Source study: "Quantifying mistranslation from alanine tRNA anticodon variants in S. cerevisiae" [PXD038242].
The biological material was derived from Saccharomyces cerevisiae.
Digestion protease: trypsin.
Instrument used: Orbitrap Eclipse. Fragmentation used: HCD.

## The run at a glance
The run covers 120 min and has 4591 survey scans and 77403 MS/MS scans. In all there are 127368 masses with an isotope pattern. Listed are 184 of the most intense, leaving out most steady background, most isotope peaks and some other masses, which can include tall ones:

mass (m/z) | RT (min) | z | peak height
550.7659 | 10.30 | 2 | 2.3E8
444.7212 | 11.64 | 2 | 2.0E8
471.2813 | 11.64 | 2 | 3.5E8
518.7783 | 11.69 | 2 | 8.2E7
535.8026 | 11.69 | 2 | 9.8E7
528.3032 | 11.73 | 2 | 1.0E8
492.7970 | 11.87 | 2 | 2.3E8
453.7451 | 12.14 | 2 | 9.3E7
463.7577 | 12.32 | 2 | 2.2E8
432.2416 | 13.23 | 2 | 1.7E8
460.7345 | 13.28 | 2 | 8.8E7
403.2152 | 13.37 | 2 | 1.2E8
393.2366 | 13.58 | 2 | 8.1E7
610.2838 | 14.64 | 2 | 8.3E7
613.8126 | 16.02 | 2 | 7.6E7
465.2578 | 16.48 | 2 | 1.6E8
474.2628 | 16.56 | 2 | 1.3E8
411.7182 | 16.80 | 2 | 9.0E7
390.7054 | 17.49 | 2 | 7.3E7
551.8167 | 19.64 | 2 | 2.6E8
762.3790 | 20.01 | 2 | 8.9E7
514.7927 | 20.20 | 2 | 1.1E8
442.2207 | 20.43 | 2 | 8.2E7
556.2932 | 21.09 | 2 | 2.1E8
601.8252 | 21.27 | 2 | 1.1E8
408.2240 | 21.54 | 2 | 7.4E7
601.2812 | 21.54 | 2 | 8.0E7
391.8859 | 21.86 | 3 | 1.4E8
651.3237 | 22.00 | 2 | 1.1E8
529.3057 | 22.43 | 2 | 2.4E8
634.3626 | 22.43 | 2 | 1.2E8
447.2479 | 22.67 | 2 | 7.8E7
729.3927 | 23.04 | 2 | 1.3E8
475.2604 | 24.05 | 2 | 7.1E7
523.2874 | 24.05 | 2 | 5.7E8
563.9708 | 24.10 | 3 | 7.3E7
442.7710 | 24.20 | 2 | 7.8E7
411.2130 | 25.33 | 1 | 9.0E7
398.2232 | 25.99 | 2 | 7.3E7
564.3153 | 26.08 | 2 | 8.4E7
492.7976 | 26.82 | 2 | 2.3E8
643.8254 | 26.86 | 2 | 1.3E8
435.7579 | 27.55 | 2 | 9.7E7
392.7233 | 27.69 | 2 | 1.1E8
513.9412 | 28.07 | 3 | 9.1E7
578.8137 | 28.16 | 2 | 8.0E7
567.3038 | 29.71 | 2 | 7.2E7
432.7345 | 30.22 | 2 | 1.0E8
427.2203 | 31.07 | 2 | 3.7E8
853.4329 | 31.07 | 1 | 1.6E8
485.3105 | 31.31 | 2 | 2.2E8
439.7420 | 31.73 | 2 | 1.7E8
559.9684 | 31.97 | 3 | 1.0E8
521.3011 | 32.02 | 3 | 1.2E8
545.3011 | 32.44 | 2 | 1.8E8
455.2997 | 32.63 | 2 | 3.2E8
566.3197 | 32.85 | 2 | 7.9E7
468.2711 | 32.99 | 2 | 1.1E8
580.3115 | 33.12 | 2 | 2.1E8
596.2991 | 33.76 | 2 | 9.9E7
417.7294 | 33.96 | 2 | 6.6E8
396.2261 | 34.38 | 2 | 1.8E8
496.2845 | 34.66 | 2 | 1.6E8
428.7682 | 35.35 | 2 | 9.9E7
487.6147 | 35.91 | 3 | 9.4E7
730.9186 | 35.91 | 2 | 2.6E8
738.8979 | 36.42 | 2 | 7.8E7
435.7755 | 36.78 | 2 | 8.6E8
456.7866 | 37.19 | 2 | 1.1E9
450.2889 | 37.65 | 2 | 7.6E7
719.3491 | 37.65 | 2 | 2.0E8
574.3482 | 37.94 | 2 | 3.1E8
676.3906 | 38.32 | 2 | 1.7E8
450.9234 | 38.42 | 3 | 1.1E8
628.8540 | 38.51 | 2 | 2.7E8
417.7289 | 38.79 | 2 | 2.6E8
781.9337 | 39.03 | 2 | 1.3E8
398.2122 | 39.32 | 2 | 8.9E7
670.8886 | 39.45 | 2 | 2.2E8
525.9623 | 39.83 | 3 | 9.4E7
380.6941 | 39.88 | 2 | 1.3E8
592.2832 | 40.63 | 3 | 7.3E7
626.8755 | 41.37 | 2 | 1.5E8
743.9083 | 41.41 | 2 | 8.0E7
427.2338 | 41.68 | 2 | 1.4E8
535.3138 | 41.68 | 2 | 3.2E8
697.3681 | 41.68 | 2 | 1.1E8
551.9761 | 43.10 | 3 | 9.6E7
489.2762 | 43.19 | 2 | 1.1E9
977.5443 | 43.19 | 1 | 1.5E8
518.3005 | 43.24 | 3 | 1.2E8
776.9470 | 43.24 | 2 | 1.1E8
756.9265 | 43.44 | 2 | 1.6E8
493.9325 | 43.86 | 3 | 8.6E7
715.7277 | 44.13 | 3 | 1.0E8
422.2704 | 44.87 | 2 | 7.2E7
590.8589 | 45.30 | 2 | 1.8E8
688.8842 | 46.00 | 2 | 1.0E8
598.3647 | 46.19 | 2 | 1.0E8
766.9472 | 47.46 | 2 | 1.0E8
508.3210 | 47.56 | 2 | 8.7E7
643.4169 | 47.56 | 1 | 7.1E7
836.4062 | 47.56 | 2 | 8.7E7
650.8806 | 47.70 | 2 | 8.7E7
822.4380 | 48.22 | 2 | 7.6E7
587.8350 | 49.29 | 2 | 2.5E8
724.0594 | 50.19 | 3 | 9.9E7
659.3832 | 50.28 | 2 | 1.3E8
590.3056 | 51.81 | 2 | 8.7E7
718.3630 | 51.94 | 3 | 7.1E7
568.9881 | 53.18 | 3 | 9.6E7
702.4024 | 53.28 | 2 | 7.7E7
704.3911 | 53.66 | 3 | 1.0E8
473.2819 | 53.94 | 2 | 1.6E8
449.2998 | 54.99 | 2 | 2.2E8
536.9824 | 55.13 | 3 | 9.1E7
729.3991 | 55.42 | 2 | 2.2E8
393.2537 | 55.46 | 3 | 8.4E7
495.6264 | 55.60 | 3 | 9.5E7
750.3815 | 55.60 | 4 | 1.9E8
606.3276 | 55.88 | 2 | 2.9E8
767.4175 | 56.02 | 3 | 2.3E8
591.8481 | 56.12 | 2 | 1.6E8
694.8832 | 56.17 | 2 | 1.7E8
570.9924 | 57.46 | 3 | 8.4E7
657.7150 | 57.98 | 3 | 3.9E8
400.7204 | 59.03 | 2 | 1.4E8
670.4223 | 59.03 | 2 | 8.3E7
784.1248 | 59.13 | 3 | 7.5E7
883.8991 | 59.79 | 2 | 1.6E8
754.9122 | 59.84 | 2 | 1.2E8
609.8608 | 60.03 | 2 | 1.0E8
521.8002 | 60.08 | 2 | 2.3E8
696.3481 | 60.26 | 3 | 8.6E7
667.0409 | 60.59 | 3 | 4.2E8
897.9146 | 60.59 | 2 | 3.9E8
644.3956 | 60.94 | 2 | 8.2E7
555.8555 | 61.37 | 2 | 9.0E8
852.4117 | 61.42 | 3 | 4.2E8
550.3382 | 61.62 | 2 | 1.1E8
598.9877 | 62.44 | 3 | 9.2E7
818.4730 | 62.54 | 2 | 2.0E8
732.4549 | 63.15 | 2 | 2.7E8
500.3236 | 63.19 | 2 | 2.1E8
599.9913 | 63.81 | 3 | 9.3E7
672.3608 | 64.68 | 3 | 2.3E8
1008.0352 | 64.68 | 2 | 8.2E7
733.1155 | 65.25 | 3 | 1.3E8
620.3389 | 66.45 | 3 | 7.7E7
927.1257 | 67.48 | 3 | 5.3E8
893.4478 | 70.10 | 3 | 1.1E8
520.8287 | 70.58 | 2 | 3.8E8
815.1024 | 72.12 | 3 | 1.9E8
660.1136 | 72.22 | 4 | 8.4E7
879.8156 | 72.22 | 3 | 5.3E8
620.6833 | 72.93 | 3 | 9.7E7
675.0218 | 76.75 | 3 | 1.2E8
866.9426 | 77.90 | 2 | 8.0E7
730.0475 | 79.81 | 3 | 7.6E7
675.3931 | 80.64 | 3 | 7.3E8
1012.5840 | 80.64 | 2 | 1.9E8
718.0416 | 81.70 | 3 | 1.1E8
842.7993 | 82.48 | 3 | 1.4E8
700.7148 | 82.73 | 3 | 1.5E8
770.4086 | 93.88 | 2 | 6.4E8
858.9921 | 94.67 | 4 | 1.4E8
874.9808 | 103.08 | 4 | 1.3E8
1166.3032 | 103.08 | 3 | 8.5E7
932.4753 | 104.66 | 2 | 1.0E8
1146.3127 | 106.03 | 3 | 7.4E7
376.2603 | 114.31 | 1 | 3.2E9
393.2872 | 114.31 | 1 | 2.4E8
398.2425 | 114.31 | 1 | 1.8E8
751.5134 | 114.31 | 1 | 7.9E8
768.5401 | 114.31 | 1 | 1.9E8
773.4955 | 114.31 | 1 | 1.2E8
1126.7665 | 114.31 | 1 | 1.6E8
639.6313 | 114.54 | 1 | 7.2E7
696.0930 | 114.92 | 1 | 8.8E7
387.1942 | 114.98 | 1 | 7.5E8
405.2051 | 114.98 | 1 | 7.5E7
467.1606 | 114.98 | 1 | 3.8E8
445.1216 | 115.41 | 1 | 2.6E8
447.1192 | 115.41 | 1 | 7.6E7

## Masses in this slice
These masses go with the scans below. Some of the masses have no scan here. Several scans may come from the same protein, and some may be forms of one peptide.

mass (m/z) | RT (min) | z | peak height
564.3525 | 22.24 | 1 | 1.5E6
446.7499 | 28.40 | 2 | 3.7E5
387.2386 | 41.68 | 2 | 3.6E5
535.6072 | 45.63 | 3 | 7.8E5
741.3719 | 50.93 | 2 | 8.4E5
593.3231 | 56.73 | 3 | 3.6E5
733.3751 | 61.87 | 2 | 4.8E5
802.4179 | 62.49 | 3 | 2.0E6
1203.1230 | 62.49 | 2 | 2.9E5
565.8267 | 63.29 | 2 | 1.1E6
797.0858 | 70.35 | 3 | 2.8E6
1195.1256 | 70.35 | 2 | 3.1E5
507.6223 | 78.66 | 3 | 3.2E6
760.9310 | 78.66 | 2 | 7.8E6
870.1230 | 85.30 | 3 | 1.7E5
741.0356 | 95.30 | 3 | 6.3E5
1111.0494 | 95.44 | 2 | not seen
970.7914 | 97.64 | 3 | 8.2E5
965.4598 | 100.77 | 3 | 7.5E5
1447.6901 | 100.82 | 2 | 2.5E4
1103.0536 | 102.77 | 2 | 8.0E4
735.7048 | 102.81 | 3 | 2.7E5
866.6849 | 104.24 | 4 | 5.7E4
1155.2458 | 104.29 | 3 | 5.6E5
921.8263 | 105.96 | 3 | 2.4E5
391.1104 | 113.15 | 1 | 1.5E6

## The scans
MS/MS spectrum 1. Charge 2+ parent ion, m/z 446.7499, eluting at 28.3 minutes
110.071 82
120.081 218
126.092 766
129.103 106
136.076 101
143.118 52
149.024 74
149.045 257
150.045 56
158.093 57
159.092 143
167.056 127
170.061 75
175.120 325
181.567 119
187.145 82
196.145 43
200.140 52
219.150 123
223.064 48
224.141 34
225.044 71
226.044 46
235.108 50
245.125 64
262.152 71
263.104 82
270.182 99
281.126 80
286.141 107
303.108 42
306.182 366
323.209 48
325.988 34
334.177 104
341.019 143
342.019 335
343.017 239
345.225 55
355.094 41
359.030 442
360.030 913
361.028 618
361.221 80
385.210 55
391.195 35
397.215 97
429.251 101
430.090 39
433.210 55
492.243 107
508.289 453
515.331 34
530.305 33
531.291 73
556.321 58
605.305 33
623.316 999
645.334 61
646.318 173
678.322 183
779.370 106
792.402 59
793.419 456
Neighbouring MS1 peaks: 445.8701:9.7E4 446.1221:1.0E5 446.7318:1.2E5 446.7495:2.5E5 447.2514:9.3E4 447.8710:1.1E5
Peak annotations: 175.120: y(1), 262.152: y(2), 361.221: y(3), 508.289: y(4), 623.316: y(5), 793.419: y(6), 397.215: y(6)^2+, 270.182: b(2), 385.210: b(3), 158.093: y(1)-NH3, 245.125: y(2)-NH3, 605.305: y(5)-H2O, 334.177: int(FVS), 433.210: int(K[+42.0106]DF), 120.081: Imm-F, 126.092: Imm-K(ac)-NH3, 143.118: Imm-K(ac)
Candidates:
1. VK[+42.0106]DFVSR (0.99)
From: Aromatic amino acid aminotransferase 2 (ARO9, P38840)

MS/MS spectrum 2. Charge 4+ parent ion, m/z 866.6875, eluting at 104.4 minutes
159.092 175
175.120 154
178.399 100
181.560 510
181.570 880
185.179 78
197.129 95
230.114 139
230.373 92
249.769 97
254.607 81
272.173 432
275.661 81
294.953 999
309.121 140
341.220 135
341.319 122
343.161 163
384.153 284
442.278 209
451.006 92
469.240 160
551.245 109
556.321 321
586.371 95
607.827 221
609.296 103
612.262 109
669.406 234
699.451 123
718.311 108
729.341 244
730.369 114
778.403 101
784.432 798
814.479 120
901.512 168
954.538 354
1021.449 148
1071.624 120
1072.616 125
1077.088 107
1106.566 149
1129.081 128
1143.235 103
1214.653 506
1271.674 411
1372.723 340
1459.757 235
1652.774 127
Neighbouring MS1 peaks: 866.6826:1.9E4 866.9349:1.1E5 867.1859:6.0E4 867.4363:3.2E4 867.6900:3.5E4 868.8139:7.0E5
Peak annotations: 175.120: y(1), 272.173: y(2), 442.278: y(3), 556.321: y(4), 669.406: y(5), 784.432: y(6), 954.538: y(7), 1214.653: y(9), 607.827: y(9)^2+, 1271.674: y(10), 1372.723: y(11), 1459.757: y(12), 729.341: b(7), 1021.449: b(9), 1106.566: y(18)-NH3^2+, 384.153: b(4)-H2O, 612.262: b(6)-H2O, 230.114: int(TQ), 343.161: int(LDN), 159.092: Imm-W
Candidates:
1. ESQGIDVEYLTQLLDNWSTGPYK[+42.0106]DLNK[+42.0106]PR (0.40)
2. something unlisted (0.60)
From: Aromatic amino acid aminotransferase 2 (ARO9, P38840), if the peptide is right

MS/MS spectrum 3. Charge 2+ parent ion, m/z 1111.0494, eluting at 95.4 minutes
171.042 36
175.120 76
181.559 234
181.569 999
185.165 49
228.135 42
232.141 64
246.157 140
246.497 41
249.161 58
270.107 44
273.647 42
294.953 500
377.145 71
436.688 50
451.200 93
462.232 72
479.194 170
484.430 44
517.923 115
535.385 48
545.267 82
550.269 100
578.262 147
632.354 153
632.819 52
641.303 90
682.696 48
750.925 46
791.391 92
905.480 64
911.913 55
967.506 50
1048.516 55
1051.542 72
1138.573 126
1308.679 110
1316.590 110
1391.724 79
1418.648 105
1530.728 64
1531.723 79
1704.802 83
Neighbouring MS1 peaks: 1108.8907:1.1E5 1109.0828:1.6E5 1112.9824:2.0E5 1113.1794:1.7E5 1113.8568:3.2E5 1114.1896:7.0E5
Peak annotations: 175.120: y(1), 246.157: y(2), 462.232: y(4), 791.391: y(7), 1051.542: y(9), 1138.573: y(10), 1308.679: y(11), 1391.724: y(12)-CH4SO, 249.161: a(2)
Candidates:
1. YLNDFLM[+15.9949]K[+42.0106]SFLTLDTDAR (0.90)
From: Aromatic amino acid aminotransferase 2 (ARO9, P38840)

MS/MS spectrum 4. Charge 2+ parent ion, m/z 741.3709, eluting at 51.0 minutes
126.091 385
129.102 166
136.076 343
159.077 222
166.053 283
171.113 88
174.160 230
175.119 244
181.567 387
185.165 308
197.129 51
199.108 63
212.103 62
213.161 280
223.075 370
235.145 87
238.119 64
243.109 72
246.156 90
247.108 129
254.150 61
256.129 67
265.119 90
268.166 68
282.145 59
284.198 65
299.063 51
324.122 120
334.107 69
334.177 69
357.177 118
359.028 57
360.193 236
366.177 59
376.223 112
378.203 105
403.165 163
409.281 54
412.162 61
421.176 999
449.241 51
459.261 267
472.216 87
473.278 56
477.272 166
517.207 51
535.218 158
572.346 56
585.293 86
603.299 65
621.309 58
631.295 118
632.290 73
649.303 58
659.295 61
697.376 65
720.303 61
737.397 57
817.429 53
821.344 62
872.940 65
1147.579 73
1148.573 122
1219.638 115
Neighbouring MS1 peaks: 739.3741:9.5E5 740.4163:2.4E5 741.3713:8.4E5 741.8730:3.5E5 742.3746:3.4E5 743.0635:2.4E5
Peak annotations: 166.053: y(1), 223.075: y(2), 324.122: y(3), 421.176: y(4), 535.218: y(5), 720.303: y(7), 821.344: y(8), 213.161: b(2), 376.223: b(3), 477.272: b(4), 159.077: y(2)-CH4SO, 357.177: y(4)-CH4SO, 403.165: y(4)-H2O, 517.207: y(5)-H2O, 459.261: b(4)-H2O, 572.346: b(5)-H2O, 185.165: a(2), 171.113: int(PT-CO), 199.108: int(PT), 212.103: int(NP), 238.119: int(PTG-H2O), 243.109: int(QN), 247.108: int(YT-H2O), 256.129: int(PTG), 265.119: int(YT), 360.193: int(LYT-H2O), 378.203: int(LYT), 449.241: int(YTIA), 136.076: Imm-Y
Candidates:
1. VLYTIATGQNPTGM[+15.9949] (0.99)
From: Aromatic amino acid aminotransferase 2 (ARO9, P38840)

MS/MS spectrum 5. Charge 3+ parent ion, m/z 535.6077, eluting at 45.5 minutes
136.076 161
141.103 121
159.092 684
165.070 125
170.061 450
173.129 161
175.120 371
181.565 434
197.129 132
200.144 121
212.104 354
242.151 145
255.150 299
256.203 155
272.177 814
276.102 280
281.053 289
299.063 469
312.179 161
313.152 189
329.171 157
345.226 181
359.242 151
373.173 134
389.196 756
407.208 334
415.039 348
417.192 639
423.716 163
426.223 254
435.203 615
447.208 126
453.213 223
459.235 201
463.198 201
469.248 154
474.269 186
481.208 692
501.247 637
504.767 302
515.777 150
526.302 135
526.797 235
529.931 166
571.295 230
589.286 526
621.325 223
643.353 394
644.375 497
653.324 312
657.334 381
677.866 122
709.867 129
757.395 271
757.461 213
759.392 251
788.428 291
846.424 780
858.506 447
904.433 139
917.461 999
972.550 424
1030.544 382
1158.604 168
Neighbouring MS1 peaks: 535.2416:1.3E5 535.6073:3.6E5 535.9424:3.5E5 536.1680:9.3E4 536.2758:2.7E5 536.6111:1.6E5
Peak annotations: 175.120: y(1), 312.179: y(2), 426.223: y(3), 589.286: y(4), 423.716: y(6)^2+, 917.461: y(7), 459.235: y(7)^2+, 1030.544: y(8), 515.777: y(8)^2+, 1158.604: y(9), 653.324: y(10)^2+, 709.867: y(11)^2+, 447.208: b(3), 759.392: b(6), 846.424: b(7), 571.295: y(9)-NH3^2+, 621.325: y(10)-CH4SO^2+, 677.866: y(11)-CH4SO^2+, 272.177: a(2), 529.931: precursor-NH3^3+, 136.076: Imm-Y, 159.092: Imm-W
Candidates:
1. WIM[+15.9949]QIASK[+42.0106]YNHR (0.99)
From: Aromatic amino acid aminotransferase 2 (ARO9, P38840)

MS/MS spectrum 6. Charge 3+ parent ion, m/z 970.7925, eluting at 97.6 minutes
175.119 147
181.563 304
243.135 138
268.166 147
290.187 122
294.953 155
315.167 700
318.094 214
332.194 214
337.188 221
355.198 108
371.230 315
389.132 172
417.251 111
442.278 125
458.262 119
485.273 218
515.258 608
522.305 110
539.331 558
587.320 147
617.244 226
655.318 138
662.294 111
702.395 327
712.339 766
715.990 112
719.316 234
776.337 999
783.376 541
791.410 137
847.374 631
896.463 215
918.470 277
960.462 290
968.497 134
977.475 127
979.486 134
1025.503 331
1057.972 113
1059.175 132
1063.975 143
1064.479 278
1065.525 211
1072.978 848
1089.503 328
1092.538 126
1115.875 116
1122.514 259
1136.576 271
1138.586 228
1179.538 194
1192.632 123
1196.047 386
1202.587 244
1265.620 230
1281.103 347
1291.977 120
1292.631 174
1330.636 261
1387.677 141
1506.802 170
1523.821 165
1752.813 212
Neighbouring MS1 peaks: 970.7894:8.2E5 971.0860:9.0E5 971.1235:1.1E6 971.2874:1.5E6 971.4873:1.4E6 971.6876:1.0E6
Peak annotations: 175.119: y(1), 515.258: y(4), 662.294: y(5), 719.316: y(6), 776.337: y(7), 847.374: y(8), 960.462: y(9), 1089.503: y(10), 1202.587: y(11), 371.230: b(3), 458.262: b(4), 791.410: b(6), 977.475: b(8), 1179.538: b(10), 655.318: y(6)-CH4SO, 712.339: y(7)-CH4SO, 783.376: y(8)-CH4SO, 896.463: y(9)-CH4SO, 1025.503: y(10)-CH4SO, 1138.586: y(11)-CH4SO, 587.320: b(5)-H2O, 318.094: int(SDD), 389.132: int(DASD)
Candidates:
1. SLK[+42.0106]SFWDASDISDDVIELAGGM[+15.9949]PNER (0.70)
2. [+42.0106]-SLKSFWDASDISDDVIELAGGM[+15.9949]PNER (0.30)
From: Aromatic amino acid aminotransferase 2 (ARO9, P38840)

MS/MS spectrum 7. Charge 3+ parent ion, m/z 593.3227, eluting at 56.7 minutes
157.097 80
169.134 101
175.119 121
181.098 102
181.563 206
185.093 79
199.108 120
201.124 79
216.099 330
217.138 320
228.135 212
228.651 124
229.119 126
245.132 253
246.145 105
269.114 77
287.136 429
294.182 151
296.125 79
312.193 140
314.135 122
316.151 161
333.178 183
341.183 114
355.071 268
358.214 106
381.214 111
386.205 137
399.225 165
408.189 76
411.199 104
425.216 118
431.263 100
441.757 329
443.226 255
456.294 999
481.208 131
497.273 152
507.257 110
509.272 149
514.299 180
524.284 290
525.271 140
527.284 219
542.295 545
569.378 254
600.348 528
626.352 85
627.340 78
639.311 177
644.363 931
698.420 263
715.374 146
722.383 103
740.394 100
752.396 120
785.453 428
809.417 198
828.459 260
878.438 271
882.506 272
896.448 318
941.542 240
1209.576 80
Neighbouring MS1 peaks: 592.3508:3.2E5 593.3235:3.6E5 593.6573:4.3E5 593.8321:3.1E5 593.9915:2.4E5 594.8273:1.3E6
Peak annotations: 175.119: y(1), 456.294: y(4), 228.651: y(4)^2+, 569.378: y(5), 698.420: y(6), 785.453: y(7), 882.506: y(8), 441.757: y(8)^2+, 411.199: b(4), 524.284: b(5), 639.311: b(6), 752.396: b(7), 809.417: b(8), 896.448: b(9), 1209.576: b(12), 185.093: b(2)-H2O, 878.438: b(9)-H2O, 246.145: a(3), 296.125: int(PSE-H2O), 314.135: int(PSE), 399.225: int(LDLG)
Candidates:
1. TTAHLDLGSPSELPIAR (0.99)
From: Aromatic amino acid aminotransferase 2 (ARO9, P38840)

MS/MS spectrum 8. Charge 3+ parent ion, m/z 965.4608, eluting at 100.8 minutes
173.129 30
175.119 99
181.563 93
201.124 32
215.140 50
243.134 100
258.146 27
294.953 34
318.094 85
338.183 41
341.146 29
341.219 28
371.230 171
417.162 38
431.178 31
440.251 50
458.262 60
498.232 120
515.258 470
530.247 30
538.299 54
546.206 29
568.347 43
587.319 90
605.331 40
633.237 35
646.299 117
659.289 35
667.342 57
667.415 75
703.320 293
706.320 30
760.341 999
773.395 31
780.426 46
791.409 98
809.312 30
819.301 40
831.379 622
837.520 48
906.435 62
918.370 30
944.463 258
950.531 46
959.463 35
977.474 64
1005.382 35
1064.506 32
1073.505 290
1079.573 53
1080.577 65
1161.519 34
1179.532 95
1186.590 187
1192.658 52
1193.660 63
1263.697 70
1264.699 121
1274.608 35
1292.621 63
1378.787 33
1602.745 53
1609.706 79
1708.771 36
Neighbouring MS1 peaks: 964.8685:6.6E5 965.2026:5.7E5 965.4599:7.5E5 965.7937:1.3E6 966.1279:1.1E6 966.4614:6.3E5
Peak annotations: 175.119: y(1), 515.258: y(4), 646.299: y(5), 703.320: y(6), 760.341: y(7), 831.379: y(8), 944.463: y(9), 1073.505: y(10), 1186.590: y(11), 1602.745: y(15), 201.124: b(2), 371.230: b(3), 458.262: b(4), 605.331: b(5), 791.409: b(6), 906.435: b(7), 977.474: b(8), 1064.506: b(9), 1179.532: b(10), 1292.621: b(11), 1609.706: b(14), 1708.771: b(15), 498.232: y(4)-NH3, 440.251: b(4)-H2O, 587.319: b(5)-H2O, 773.395: b(6)-H2O, 1161.519: b(10)-H2O, 1274.608: b(11)-H2O, 173.129: a(2), 215.140: int(IE-CO), 243.134: int(IE), 258.146: int(K[+42.0106]S), 318.094: int(SDD), 341.146: int(PNE), 417.162: int(SDDV), 431.178: int(DISD)
Candidates:
1. SLK[+42.0106]SFWDASDISDDVIELAGGMPNER (0.95)
From: Aromatic amino acid aminotransferase 2 (ARO9, P38840)

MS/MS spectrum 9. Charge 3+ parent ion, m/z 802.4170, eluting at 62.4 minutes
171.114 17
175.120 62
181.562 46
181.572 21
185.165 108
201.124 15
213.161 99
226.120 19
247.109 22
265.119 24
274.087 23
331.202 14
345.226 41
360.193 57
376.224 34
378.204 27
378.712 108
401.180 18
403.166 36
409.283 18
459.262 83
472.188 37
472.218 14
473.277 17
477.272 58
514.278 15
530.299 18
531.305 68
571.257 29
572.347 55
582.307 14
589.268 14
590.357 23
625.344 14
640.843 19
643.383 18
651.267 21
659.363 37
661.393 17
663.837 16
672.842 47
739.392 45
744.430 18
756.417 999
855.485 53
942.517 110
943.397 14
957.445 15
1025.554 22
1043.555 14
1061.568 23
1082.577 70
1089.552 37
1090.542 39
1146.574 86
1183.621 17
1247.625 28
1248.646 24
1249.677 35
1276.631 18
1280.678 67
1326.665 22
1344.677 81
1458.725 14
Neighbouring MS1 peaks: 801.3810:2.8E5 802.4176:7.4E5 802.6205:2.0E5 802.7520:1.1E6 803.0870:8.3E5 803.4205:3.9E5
Against scan 4, the neutral mass is about 923.50 Da heavier. Shared peaks include scan 4's b(2), b(3) and b(4). Moved by the same mass: scan 4's y(1) to 1089.552 (y(8) here), y(2) to 1146.574 (y(9) here), y(3) to 1247.625 (y(10) here), y(4) to 1344.677 (y(11) here), y(5) to 1458.725 (y(12) here).
Peak annotations: 175.120: y(1), 345.226: y(2), 531.305: y(3), 659.363: y(4), 756.417: y(5), 378.712: y(5)^2+, 855.485: y(6), 942.517: y(7), 1089.552: y(8), 1146.574: y(9), 1247.625: y(10), 1344.677: y(11), 672.842: y(11)^2+, 1458.725: y(12), 213.161: b(2), 376.224: b(3), 477.272: b(4), 590.357: b(5), 661.393: b(6), 1061.568: b(10), 514.278: y(3)-NH3, 739.392: y(5)-NH3, 1025.554: y(8)-CH4SO, 1082.577: y(9)-CH4SO, 1183.621: y(10)-CH4SO, 1280.678: y(11)-CH4SO, 1326.665: y(11)-H2O, 640.843: y(11)-CH4SO^2+, 663.837: y(11)-H2O^2+, 459.262: b(4)-H2O, 572.347: b(5)-H2O, 643.383: b(6)-H2O, 744.430: b(7)-H2O, 1043.555: b(10)-H2O, 185.165: a(2), 226.120: int(PQ), 247.109: int(YT-H2O), 265.119: int(YT), 360.193: int(LYT-H2O), 378.204: int(LYT), 401.180: int(TGQN), 403.166: int(PTGM[+15.9949]), 582.307: int(PQWK[+42.0106]), 589.268: int(PTGM[+15.9949]SV)
Candidates:
1. VLYTIATGQNPTGM[+15.9949]SVPQWK[+42.0106]R (0.99)
From: Aromatic amino acid aminotransferase 2 (ARO9, P38840)

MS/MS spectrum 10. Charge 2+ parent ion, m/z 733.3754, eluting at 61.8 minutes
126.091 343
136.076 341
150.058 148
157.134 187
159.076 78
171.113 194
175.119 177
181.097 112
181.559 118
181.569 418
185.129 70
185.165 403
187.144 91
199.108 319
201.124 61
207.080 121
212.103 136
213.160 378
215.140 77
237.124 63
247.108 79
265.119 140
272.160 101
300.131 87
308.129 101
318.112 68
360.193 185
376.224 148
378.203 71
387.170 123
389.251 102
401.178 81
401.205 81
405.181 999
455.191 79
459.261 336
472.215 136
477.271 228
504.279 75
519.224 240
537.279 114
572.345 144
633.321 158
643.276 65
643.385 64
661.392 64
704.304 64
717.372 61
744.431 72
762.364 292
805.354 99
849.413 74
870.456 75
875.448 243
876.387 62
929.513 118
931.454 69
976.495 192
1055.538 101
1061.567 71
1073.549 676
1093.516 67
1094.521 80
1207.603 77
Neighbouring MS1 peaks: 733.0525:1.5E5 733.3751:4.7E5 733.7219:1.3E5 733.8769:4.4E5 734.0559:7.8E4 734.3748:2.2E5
Compared with scan 4, the neutral mass is about 15.99 Da lighter. The peaks in common include that scan's b(2), b(3) and b(4). Shifted by that mass: scan 4's y(1) to 150.058, y(2) to 207.080, y(3) to 308.129, y(4) to 405.181, y(5) to 519.224.
Peak annotations: 150.058: y(1), 207.080: y(2), 308.129: y(3), 405.181: y(4), 519.224: y(5), 704.304: y(7), 805.354: y(8), 876.387: y(9), 213.160: b(2), 376.224: b(3), 477.271: b(4), 661.392: b(6), 1061.567: b(10), 387.170: y(4)-H2O, 459.261: b(4)-H2O, 572.345: b(5)-H2O, 643.385: b(6)-H2O, 744.431: b(7)-H2O, 929.513: b(9)-H2O, 185.165: a(2), 157.134: int(IA-CO), 159.076: int(TG), 171.113: int(PT-CO), 181.097: int(PT-H2O), 185.129: int(IA), 187.144: int(TI-CO), 199.108: int(PT), 212.103: int(NP), 215.140: int(TI), 237.124: int(YT-CO), 247.108: int(YT-H2O), 265.119: int(YT), 300.131: int(GQN), 360.193: int(LYT-H2O), 378.203: int(LYT), 401.178: int(TGQN), 136.076: Imm-Y
Candidates:
1. VLYTIATGQNPTGM (0.99)
From: Aromatic amino acid aminotransferase 2 (ARO9, P38840)

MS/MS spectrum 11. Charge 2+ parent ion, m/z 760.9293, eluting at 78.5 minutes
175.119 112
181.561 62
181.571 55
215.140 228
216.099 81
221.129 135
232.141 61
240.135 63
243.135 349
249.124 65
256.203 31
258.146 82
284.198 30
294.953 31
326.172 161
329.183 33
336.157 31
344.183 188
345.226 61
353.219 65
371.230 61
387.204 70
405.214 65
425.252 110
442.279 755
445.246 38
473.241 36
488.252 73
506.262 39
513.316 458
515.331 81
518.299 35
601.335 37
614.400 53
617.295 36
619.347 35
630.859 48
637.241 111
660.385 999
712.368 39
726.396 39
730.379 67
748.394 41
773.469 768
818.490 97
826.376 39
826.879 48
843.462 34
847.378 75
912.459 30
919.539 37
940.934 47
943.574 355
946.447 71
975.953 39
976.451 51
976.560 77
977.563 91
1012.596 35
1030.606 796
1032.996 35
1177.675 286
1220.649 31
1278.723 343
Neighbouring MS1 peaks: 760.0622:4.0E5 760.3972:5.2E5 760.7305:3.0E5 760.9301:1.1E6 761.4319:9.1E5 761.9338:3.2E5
Peak annotations: 175.119: y(1), 345.226: y(3), 442.279: y(4), 513.316: y(5), 660.385: y(6), 773.469: y(7), 943.574: y(8), 1030.606: y(9), 1177.675: y(10), 1278.723: y(11), 243.135: b(2), 344.183: b(3), 748.394: b(6), 425.252: y(4)-NH3, 1012.596: y(9)-H2O, 630.859: y(11)-H2O^2+, 326.172: b(3)-H2O, 473.241: b(4)-H2O, 730.379: b(6)-H2O, 843.462: b(7)-H2O, 215.140: a(2), 221.129: int(TF-CO), 240.135: int(SK[+42.0106]-H2O), 249.124: int(TF), 256.203: int(K[+42.0106]I-CO), 258.146: int(SK[+42.0106]), 284.198: int(K[+42.0106]I), 336.157: int(TFS), 353.219: int(SK[+42.0106]I-H2O), 371.230: int(SK[+42.0106]I), 387.204: int(FSK[+42.0106]-H2O), 405.214: int(FSK[+42.0106]), 506.262: int(TFSK[+42.0106]), 518.299: int(FSK[+42.0106]I)
Candidates:
1. LETFSK[+42.0106]IFAPGLR (0.99)
From: Aromatic amino acid aminotransferase 2 (ARO9, P38840)

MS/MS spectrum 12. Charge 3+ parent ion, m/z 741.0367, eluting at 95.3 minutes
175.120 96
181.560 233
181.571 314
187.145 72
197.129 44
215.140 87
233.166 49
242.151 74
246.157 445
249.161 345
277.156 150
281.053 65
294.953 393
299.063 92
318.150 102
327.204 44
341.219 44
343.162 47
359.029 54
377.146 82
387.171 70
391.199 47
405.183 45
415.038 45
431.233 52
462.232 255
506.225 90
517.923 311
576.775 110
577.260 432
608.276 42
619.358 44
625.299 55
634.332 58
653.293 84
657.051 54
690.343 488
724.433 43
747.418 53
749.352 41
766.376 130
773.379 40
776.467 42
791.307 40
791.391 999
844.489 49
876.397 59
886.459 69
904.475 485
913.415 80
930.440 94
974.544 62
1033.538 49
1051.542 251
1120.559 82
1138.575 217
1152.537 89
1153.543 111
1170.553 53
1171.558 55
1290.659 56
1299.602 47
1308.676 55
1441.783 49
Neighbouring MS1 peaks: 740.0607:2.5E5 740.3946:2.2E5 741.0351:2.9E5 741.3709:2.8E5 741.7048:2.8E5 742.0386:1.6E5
The same neutral mass as scan 3, in a different charge state and at about the same time. The peaks in common include that scan's y(1), y(2), y(4), y(7), y(9), y(10) and y(11).
Peak annotations: 175.120: y(1), 246.157: y(2), 462.232: y(4), 577.260: y(5), 690.343: y(6), 791.391: y(7), 904.475: y(8), 1051.542: y(9), 1138.575: y(10), 1308.676: y(11), 277.156: b(2), 391.199: b(3), 506.225: b(4), 653.293: b(5), 766.376: b(6), 913.415: b(7), 1170.553: b(9), 773.379: y(7)-H2O, 886.459: y(8)-H2O, 1033.538: y(9)-H2O, 1120.559: y(10)-H2O, 749.352: b(6)-NH3, 1152.537: b(9)-H2O, 576.775: b(9)-H2O^2+, 1299.602: b(10)-H2O, 249.161: a(2), 625.299: a(5), 187.145: int(LT-CO), 197.129: int(LT-H2O), 215.140: int(LT), 318.150: int(M[+15.9949]K[+42.0106]), 343.162: int(LND), 377.146: int(NDF), 387.171: int(M[+15.9949]K[+42.0106]S-H2O), 405.183: int(M[+15.9949]K[+42.0106]S), 431.233: int(LM[+15.9949]K[+42.0106]), 1153.543: b(9)-H2O iso1, 1171.558: b(9) iso1
Candidates:
1. YLNDFLM[+15.9949]K[+42.0106]SFLTLDTDAR (0.99)
From: Aromatic amino acid aminotransferase 2 (ARO9, P38840)

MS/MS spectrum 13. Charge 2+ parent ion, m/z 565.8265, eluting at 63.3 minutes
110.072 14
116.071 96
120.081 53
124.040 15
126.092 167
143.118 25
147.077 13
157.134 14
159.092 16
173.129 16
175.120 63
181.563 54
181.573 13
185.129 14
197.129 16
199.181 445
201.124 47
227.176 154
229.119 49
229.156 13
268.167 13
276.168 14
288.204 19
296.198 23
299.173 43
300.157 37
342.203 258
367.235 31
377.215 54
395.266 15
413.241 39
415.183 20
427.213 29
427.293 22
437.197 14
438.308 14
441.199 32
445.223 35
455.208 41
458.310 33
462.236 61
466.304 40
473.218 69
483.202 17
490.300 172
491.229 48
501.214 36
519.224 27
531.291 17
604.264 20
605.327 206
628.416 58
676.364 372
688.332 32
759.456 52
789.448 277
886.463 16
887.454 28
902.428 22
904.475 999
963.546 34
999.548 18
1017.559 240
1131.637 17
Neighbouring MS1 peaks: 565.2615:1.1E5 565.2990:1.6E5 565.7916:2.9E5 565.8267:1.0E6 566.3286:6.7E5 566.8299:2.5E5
Peak annotations: 175.120: y(1), 276.168: y(2), 377.215: y(3), 490.300: y(4), 605.327: y(5), 676.364: y(6), 789.448: y(7), 904.475: y(8), 1017.559: y(9), 227.176: b(2), 342.203: b(3), 886.463: y(8)-H2O, 887.454: y(8)-NH3, 999.548: y(9)-H2O, 199.181: a(2), 157.134: int(LA-CO), 185.129: int(LA), 201.124: int(LD-CO), 229.119: int(LD), 300.157: int(DLA), 413.241: int(LDLA), 415.183: int(DLAD)
Candidates:
1. ILDLADITTR (0.99)
From: Aromatic amino acid aminotransferase 2 (ARO9, P38840)

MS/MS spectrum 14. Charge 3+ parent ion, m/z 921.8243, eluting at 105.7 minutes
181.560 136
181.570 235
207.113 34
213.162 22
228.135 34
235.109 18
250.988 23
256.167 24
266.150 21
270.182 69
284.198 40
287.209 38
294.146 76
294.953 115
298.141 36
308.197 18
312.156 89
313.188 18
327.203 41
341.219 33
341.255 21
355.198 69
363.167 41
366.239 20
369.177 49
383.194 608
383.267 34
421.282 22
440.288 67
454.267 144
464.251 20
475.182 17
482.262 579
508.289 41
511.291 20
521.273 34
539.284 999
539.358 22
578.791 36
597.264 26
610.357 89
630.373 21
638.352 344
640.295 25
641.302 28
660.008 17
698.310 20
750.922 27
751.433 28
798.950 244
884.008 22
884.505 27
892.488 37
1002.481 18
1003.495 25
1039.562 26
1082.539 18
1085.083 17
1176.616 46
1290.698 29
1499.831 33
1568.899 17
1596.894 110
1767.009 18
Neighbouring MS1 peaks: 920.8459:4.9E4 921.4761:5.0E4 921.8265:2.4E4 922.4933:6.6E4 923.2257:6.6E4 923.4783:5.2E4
Peak annotations: 508.289: y(4), 312.156: y(5)^2+, 892.488: y(7), 1039.562: y(8), 1176.616: y(9), 1499.831: y(12), 1596.894: y(13), 798.950: y(13)^2+, 1767.009: y(15), 884.008: y(15)^2+, 235.109: b(2), 363.167: b(3), 597.264: b(5), 207.113: a(2), 884.505: y(15)^2+ iso1
Candidates:
1. SFQYAETK[+42.0106]GLPPLLHFVK[+42.0106]DFVSR (0.35)
2. something unlisted (0.65)
From: Aromatic amino acid aminotransferase 2 (ARO9, P38840), if the peptide is right

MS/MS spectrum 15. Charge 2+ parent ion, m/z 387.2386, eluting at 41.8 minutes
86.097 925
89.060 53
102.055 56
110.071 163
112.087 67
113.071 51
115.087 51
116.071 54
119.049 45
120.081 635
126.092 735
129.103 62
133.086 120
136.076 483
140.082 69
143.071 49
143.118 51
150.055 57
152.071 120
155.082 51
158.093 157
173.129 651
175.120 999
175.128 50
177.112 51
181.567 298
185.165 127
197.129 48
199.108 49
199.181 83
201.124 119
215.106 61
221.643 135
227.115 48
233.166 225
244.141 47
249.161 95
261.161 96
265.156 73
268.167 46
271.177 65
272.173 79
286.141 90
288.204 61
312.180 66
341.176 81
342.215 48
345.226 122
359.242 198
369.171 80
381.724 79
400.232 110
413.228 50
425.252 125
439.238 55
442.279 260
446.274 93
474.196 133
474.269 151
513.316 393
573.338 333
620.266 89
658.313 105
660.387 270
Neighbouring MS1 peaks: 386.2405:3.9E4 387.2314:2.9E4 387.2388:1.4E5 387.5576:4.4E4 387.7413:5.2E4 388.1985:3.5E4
Against scan 11, this peptide measures about 747.38 Da lighter. Recurring here: that scan's y(1), y(3), y(4), y(5) and y(6).
Peak annotations: 175.120: y(1), 288.204: y(2), 345.226: y(3), 442.279: y(4), 221.643: y(4)^2+, 513.316: y(5), 660.387: y(6), 261.161: b(2), 158.093: y(1)-NH3, 271.177: y(2)-NH3, 425.252: y(4)-NH3, 233.166: a(2), 155.082: int(PG), 268.167: int(PGL), 86.097: Imm-L/I, 112.087: Imm-R-NH3, 120.081: Imm-F
Candidates:
1. IFAPGLR (0.99)
From: Aromatic amino acid aminotransferase 2 (ARO9, P38840)

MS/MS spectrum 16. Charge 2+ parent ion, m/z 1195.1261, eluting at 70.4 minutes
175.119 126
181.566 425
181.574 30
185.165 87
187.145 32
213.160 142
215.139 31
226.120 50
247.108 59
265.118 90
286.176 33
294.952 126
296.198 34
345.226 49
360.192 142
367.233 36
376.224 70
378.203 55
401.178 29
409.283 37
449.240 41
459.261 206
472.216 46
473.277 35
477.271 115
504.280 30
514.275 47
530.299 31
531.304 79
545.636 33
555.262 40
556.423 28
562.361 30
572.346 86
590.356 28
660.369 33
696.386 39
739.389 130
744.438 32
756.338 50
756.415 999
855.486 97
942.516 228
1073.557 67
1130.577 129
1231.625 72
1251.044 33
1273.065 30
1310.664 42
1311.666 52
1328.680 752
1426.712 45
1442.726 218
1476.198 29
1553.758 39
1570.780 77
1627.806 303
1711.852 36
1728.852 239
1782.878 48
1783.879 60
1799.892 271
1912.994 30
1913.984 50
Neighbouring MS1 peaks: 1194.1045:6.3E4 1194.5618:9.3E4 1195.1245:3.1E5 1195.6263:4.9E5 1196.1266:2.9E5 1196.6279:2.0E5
Relative to scan 9, the neutral mass is about 15.99 Da lighter. Recurring here: scan 9's b(4), b(5), y(1), y(2), y(3), y(5), y(6) and y(7). Shifted by that mass: that scan's y(8) to 1073.557, y(9) to 1130.577, y(10) to 1231.625, y(11) to 1328.680, y(12) to 1442.726.
Peak annotations: 175.119: y(1), 345.226: y(2), 531.304: y(3), 756.415: y(5), 855.486: y(6), 942.516: y(7), 1073.557: y(8), 1130.577: y(9), 1231.625: y(10), 1328.680: y(11), 1442.726: y(12), 1570.780: y(13), 1627.806: y(14), 1728.852: y(15), 1799.892: y(16), 213.160: b(2), 376.224: b(3), 477.271: b(4), 590.356: b(5), 514.275: y(3)-NH3, 739.389: y(5)-NH3, 1310.664: y(11)-H2O, 1553.758: y(13)-NH3, 459.261: b(4)-H2O, 572.346: b(5)-H2O, 185.165: a(2), 562.361: a(5), 187.145: int(TI-CO), 215.139: int(TI), 226.120: int(PQ), 247.108: int(YT-H2O), 265.118: int(YT), 286.176: int(TIA), 360.192: int(LYT-H2O), 378.203: int(LYT), 401.178: int(TGQN), 449.240: int(YTIA), 1311.666: y(11)-H2O iso1
Candidates:
1. VLYTIATGQNPTGMSVPQWK[+42.0106]R (0.99)
From: Aromatic amino acid aminotransferase 2 (ARO9, P38840)

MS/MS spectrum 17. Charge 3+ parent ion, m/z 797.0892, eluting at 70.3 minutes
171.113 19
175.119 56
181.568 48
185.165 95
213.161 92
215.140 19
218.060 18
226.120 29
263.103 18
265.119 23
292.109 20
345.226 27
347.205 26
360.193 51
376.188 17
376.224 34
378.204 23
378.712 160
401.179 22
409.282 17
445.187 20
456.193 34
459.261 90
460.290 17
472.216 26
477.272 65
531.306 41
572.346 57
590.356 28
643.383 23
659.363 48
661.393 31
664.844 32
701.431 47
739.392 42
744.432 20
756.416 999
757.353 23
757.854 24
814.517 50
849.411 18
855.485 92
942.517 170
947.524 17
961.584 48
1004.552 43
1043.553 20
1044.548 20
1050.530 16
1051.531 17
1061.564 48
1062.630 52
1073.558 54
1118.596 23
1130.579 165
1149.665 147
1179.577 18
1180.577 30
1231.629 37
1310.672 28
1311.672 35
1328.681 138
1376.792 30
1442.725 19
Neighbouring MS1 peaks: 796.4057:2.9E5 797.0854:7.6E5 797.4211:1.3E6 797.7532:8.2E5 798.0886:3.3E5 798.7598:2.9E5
The same neutral mass as scan 16, at another charge and at about the same time. Recurring here: that scan's y(5), y(6), y(7), y(8), y(9), y(10), y(11) and y(12).
Peak annotations: 175.119: y(1), 345.226: y(2), 531.306: y(3), 659.363: y(4), 756.416: y(5), 378.712: y(5)^2+, 855.485: y(6), 942.517: y(7), 1073.558: y(8), 1130.579: y(9), 1231.629: y(10), 1328.681: y(11), 664.844: y(11)^2+, 1442.725: y(12), 213.161: b(2), 376.224: b(3), 477.272: b(4), 590.356: b(5), 661.393: b(6), 947.524: b(9), 1061.564: b(10), 739.392: y(5)-NH3, 1310.672: y(11)-H2O, 459.261: b(4)-H2O, 572.346: b(5)-H2O, 643.383: b(6)-H2O, 744.432: b(7)-H2O, 1043.553: b(10)-H2O, 1044.548: b(10)-NH3, 185.165: a(2), 215.140: int(TI), 226.120: int(PQ), 265.119: int(YT), 360.193: int(LYT-H2O), 378.204: int(LYT), 401.179: int(TGQN), 1311.672: y(11)-H2O iso1
Candidates:
1. VLYTIATGQNPTGMSVPQWK[+42.0106]R (0.99)
From: Aromatic amino acid aminotransferase 2 (ARO9, P38840)

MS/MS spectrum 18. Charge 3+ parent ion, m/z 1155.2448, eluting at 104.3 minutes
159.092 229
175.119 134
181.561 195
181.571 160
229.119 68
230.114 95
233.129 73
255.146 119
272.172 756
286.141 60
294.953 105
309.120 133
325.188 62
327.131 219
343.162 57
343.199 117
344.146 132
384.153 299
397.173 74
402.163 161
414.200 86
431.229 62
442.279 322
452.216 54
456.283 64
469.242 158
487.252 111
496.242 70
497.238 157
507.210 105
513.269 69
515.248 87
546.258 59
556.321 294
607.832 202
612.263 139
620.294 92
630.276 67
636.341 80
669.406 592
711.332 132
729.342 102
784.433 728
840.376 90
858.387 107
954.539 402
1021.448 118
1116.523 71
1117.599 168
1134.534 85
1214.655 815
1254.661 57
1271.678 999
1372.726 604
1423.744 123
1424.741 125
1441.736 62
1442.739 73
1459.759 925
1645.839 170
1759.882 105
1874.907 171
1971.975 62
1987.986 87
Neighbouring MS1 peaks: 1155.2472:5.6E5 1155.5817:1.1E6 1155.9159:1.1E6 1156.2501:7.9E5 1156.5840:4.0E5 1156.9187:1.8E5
Peak annotations: 175.119: y(1), 272.172: y(2), 442.279: y(3), 556.321: y(4), 669.406: y(5), 784.433: y(6), 954.539: y(7), 1117.599: y(8), 1214.655: y(9), 607.832: y(9)^2+, 1271.678: y(10), 636.341: y(10)^2+, 1372.726: y(11), 1459.759: y(12), 1645.839: y(13), 1759.882: y(14), 1874.907: y(15), 1987.986: y(16), 402.163: b(4), 515.248: b(5), 630.276: b(6), 729.342: b(7), 858.387: b(8), 1021.448: b(9), 1134.534: b(10), 255.146: y(2)-NH3, 1254.661: y(10)-NH3, 1441.736: y(12)-H2O, 1442.739: y(12)-NH3, 327.131: b(3)-H2O, 384.153: b(4)-H2O, 497.238: b(5)-H2O, 612.263: b(6)-H2O, 711.332: b(7)-H2O, 840.376: b(8)-H2O, 1116.523: b(10)-H2O, 487.252: a(5), 229.119: int(ID), 230.114: int(TQ), 286.141: int(K[+42.0106]D), 325.188: int(LTQ-H2O), 343.162: int(LDN), 343.199: int(LTQ), 344.146: int(DVE), 414.200: int(QGID), 431.229: int(PYK[+42.0106]), 456.283: int(LTQL), 507.210: int(DVEY), 513.269: int(K[+42.0106]DLN), 546.258: int(PYK[+42.0106]D), 159.092: Imm-W
Candidates:
1. ESQGIDVEYLTQLLDNWSTGPYK[+42.0106]DLNK[+42.0106]PR (0.90)
From: Aromatic amino acid aminotransferase 2 (ARO9, P38840)

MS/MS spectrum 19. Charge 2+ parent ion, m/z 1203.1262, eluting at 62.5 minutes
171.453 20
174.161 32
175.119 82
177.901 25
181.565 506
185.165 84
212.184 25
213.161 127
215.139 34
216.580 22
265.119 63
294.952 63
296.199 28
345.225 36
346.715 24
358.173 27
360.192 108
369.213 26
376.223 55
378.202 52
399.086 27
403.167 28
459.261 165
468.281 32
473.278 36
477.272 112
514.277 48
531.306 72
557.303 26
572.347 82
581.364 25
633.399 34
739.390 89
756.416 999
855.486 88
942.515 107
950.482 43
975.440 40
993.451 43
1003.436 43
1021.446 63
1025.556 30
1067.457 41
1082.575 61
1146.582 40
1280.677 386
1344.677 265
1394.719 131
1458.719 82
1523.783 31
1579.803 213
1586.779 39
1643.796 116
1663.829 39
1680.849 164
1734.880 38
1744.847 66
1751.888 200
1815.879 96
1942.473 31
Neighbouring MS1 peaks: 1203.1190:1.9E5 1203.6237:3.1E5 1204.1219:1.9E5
The same neutral mass as scan 9, at another charge and at about the same time. Recurring here: that scan's y(2), y(3), y(5), y(6), y(7), y(9), y(11) and y(12).
Peak annotations: 175.119: y(1), 345.225: y(2), 531.306: y(3), 756.416: y(5), 855.486: y(6), 942.515: y(7), 1146.582: y(9), 1344.677: y(11), 1458.719: y(12), 1586.779: y(13), 1643.796: y(14), 1744.847: y(15), 1815.879: y(16), 213.161: b(2), 376.223: b(3), 477.272: b(4), 514.277: y(3)-NH3, 739.390: y(5)-NH3, 1025.556: y(8)-CH4SO, 1082.575: y(9)-CH4SO, 1280.677: y(11)-CH4SO, 1394.719: y(12)-CH4SO, 1579.803: y(14)-CH4SO, 1680.849: y(15)-CH4SO, 1751.888: y(16)-CH4SO, 459.261: b(4)-H2O, 572.347: b(5)-H2O, 185.165: a(2), 215.139: int(TI), 265.119: int(YT), 358.173: int(ATGQ), 360.192: int(LYT-H2O), 378.202: int(LYT), 403.167: int(PTGM[+15.9949])
Candidates:
1. VLYTIATGQNPTGM[+15.9949]SVPQWK[+42.0106]R (0.99)
From: Aromatic amino acid aminotransferase 2 (ARO9, P38840)

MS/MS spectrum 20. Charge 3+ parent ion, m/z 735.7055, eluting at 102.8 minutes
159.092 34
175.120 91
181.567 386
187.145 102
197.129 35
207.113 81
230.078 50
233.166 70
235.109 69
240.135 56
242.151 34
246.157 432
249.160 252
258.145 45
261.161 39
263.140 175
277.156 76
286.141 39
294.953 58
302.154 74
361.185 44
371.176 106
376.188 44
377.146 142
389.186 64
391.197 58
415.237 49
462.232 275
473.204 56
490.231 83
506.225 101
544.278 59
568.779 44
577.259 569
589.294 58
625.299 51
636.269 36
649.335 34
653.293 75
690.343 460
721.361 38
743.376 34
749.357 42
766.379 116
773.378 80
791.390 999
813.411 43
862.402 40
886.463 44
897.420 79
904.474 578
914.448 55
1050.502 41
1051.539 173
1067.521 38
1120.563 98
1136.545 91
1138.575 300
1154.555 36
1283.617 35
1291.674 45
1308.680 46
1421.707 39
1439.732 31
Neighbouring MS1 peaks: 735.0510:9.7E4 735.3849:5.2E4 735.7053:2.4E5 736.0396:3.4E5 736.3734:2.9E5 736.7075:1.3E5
Relative to scan 3, this peptide measures about 15.99 Da lighter. Recurring here: that scan's y(1), y(2), y(4), y(7), y(9), y(10) and y(11).
Peak annotations: 175.120: y(1), 246.157: y(2), 361.185: y(3), 462.232: y(4), 577.259: y(5), 690.343: y(6), 791.390: y(7), 904.474: y(8), 1051.539: y(9), 1138.575: y(10), 1308.680: y(11), 1439.732: y(12), 277.156: b(2), 391.197: b(3), 506.225: b(4), 653.293: b(5), 766.379: b(6), 897.420: b(7), 1067.521: b(8), 1154.555: b(9), 773.378: y(7)-H2O, 886.463: y(8)-H2O, 1120.563: y(10)-H2O, 1421.707: y(12)-H2O, 636.269: b(5)-NH3, 749.357: b(6)-NH3, 1050.502: b(8)-NH3, 1136.545: b(9)-H2O, 568.779: b(9)-H2O^2+, 1283.617: b(10)-H2O, 914.448: b(15)-NH3^2+, 249.160: a(2), 625.299: a(5), 207.113: int(SF-CO), 230.078: int(ND), 233.166: int(FL-CO), 235.109: int(SF), 240.135: int(K[+42.0106]S-H2O), 258.145: int(K[+42.0106]S), 261.161: int(FL), 302.154: int(MK[+42.0106]), 371.176: int(MK[+42.0106]S-H2O), 376.188: int(DFL), 377.146: int(NDF), 389.186: int(MK[+42.0106]S), 415.237: int(LMK[+42.0106]), 490.231: int(LNDF)
Candidates:
1. YLNDFLMK[+42.0106]SFLTLDTDAR (0.99)
From: Aromatic amino acid aminotransferase 2 (ARO9, P38840)

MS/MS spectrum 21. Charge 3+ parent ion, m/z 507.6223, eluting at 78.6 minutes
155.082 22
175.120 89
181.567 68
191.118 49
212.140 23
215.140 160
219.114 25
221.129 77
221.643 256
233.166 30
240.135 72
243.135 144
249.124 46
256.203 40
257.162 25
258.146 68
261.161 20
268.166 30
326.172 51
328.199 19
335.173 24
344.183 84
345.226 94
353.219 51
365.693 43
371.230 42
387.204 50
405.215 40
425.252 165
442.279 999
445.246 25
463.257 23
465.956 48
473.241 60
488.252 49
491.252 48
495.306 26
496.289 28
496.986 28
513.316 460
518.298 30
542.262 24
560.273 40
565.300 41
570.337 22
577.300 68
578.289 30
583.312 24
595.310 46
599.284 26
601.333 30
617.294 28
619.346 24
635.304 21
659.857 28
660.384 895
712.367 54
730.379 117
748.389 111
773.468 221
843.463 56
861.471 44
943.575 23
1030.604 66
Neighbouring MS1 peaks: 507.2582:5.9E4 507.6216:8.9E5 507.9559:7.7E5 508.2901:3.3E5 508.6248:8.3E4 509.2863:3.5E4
Same neutral mass as scan 11, in a different charge state and at about the same time. Recurring here: scan 11's y(1), y(3), y(4), y(5), y(6), y(7), y(8) and y(9).
Peak annotations: 175.120: y(1), 345.226: y(3), 442.279: y(4), 221.643: y(4)^2+, 513.316: y(5), 257.162: y(5)^2+, 660.384: y(6), 773.468: y(7), 943.575: y(8), 1030.604: y(9), 243.135: b(2), 344.183: b(3), 491.252: b(4), 578.289: b(5), 748.389: b(6), 861.471: b(7), 328.199: y(3)-NH3, 425.252: y(4)-NH3, 496.289: y(5)-NH3, 326.172: b(3)-H2O, 473.241: b(4)-H2O, 560.273: b(5)-H2O, 730.379: b(6)-H2O, 365.693: b(6)-H2O^2+, 843.463: b(7)-H2O, 215.140: a(2), 463.257: a(4), 155.082: int(PG), 191.118: int(FA-CO), 219.114: int(FA), 221.129: int(TF-CO), 233.166: int(IF-CO), 240.135: int(SK[+42.0106]-H2O), 249.124: int(TF), 258.146: int(SK[+42.0106]), 261.161: int(IF), 268.166: int(PGL), 353.219: int(SK[+42.0106]I-H2O), 371.230: int(SK[+42.0106]I), 387.204: int(FSK[+42.0106]-H2O), 405.215: int(FSK[+42.0106]), 518.298: int(FSK[+42.0106]I)
Candidates:
1. LETFSK[+42.0106]IFAPGLR (0.99)
From: Aromatic amino acid aminotransferase 2 (ARO9, P38840)

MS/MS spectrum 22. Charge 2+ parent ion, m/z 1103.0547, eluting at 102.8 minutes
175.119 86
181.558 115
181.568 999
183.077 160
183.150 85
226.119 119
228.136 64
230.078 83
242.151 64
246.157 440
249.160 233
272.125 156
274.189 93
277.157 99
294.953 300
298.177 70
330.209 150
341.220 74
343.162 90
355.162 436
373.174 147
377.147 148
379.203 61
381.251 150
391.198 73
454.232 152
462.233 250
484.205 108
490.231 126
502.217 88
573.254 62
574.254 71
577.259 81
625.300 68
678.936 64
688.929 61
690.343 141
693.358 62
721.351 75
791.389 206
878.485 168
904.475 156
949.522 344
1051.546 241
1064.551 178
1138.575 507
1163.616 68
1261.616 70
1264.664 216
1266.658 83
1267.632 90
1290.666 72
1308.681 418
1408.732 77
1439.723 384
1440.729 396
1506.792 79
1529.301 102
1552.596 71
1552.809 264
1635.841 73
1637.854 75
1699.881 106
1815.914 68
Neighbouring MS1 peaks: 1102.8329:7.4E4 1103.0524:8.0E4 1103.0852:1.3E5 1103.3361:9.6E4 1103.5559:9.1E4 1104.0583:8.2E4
The same neutral mass as scan 20, in a different charge state and at about the same time. Shared peaks include that scan's y(5), y(6), y(7), y(8), y(9), y(10), y(11) and y(12).
Peak annotations: 175.119: y(1), 246.157: y(2), 462.233: y(4), 577.259: y(5), 690.343: y(6), 791.389: y(7), 904.475: y(8), 1051.546: y(9), 1138.575: y(10), 1308.681: y(11), 1439.723: y(12), 1552.809: y(13), 1699.881: y(14), 277.157: b(2), 391.198: b(3), 1290.666: y(11)-H2O, 249.160: a(2), 343.162: int(LND), 377.147: int(NDF), 490.231: int(LNDF), 1440.729: y(12) iso1
Candidates:
1. YLNDFLMK[+42.0106]SFLTLDTDAR (0.99)
From: Aromatic amino acid aminotransferase 2 (ARO9, P38840)

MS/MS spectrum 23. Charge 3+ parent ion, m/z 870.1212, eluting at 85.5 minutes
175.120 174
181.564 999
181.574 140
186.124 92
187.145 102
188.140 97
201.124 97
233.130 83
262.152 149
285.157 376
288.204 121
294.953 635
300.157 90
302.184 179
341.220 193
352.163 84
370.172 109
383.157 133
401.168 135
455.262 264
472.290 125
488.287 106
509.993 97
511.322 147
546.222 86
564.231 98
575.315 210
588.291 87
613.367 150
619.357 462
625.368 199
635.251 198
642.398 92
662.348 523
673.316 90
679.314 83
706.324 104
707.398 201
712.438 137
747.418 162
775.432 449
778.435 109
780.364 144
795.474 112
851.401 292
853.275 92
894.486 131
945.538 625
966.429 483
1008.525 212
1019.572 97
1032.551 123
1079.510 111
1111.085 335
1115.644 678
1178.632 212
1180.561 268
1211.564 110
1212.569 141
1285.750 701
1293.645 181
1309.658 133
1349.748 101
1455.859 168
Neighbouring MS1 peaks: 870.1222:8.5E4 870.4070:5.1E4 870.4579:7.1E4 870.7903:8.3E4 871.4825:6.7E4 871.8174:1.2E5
Peak annotations: 175.120: y(1), 262.152: y(2), 619.357: y(5), 747.418: y(6), 894.486: y(7), 1008.525: y(8), 1178.632: y(9), 1111.085: y(18)^2+, 370.172: b(5)-H2O
Candidates:
1. TAGSAPPVDYTSLK[+42.0106]K[+42.0106]NFQPFLSR (0.30)
2. something unlisted (0.70)
From: Aromatic amino acid aminotransferase 2 (ARO9, P38840), if the peptide is right

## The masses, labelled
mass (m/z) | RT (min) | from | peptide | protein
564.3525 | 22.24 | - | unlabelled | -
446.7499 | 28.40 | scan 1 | VK[+42.0106]DFVSR | ARO9
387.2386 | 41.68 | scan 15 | IFAPGLR | ARO9
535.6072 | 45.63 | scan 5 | WIM[+15.9949]QIASK[+42.0106]YNHR | ARO9
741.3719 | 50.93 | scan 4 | VLYTIATGQNPTGM[+15.9949] | ARO9
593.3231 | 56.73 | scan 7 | TTAHLDLGSPSELPIAR | ARO9
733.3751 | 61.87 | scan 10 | VLYTIATGQNPTGM | ARO9
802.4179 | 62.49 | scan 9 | VLYTIATGQNPTGM[+15.9949]SVPQWK[+42.0106]R | ARO9
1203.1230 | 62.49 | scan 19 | VLYTIATGQNPTGM[+15.9949]SVPQWK[+42.0106]R | ARO9
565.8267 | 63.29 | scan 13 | ILDLADITTR | ARO9
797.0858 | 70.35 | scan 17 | VLYTIATGQNPTGMSVPQWK[+42.0106]R | ARO9
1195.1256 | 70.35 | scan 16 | VLYTIATGQNPTGMSVPQWK[+42.0106]R | ARO9
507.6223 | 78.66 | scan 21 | LETFSK[+42.0106]IFAPGLR | ARO9
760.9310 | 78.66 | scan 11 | LETFSK[+42.0106]IFAPGLR | ARO9
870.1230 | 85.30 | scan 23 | TAGSAPPVDYTSLK[+42.0106]K[+42.0106]NFQPFLSR (only a guess) | ARO9, if the peptide is right
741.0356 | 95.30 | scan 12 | YLNDFLM[+15.9949]K[+42.0106]SFLTLDTDAR | ARO9
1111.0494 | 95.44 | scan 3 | YLNDFLM[+15.9949]K[+42.0106]SFLTLDTDAR | ARO9
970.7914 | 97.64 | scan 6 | SLK[+42.0106]SFWDASDISDDVIELAGGM[+15.9949]PNER (site uncertain) | ARO9
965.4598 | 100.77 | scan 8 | SLK[+42.0106]SFWDASDISDDVIELAGGMPNER | ARO9
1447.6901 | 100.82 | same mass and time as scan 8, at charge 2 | SLK[+42.0106]SFWDASDISDDVIELAGGMPNER | ARO9
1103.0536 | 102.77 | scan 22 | YLNDFLMK[+42.0106]SFLTLDTDAR | ARO9
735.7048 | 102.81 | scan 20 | YLNDFLMK[+42.0106]SFLTLDTDAR | ARO9
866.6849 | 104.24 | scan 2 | ESQGIDVEYLTQLLDNWSTGPYK[+42.0106]DLNK[+42.0106]PR (only a guess) | ARO9, if the peptide is right
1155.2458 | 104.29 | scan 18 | ESQGIDVEYLTQLLDNWSTGPYK[+42.0106]DLNK[+42.0106]PR | ARO9
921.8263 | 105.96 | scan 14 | SFQYAETK[+42.0106]GLPPLLHFVK[+42.0106]DFVSR (only a guess) | ARO9, if the peptide is right
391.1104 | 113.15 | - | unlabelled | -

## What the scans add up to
- Scans 1, 3, 4, 5, 6, 7, 8, 9, 10, 11, 12, 13, 15, 16, 17, 18, 19, 20, 21 and 22: 11 peptides of Aromatic amino acid aminotransferase 2 (ARO9, P38840). These scans cover residues 30-55, 82-98, 115-121, 194-243, 291-308, 312-324, 338-347 and 386-397 of its 513 residues. Scans 2, 14 and 23 may belong here too.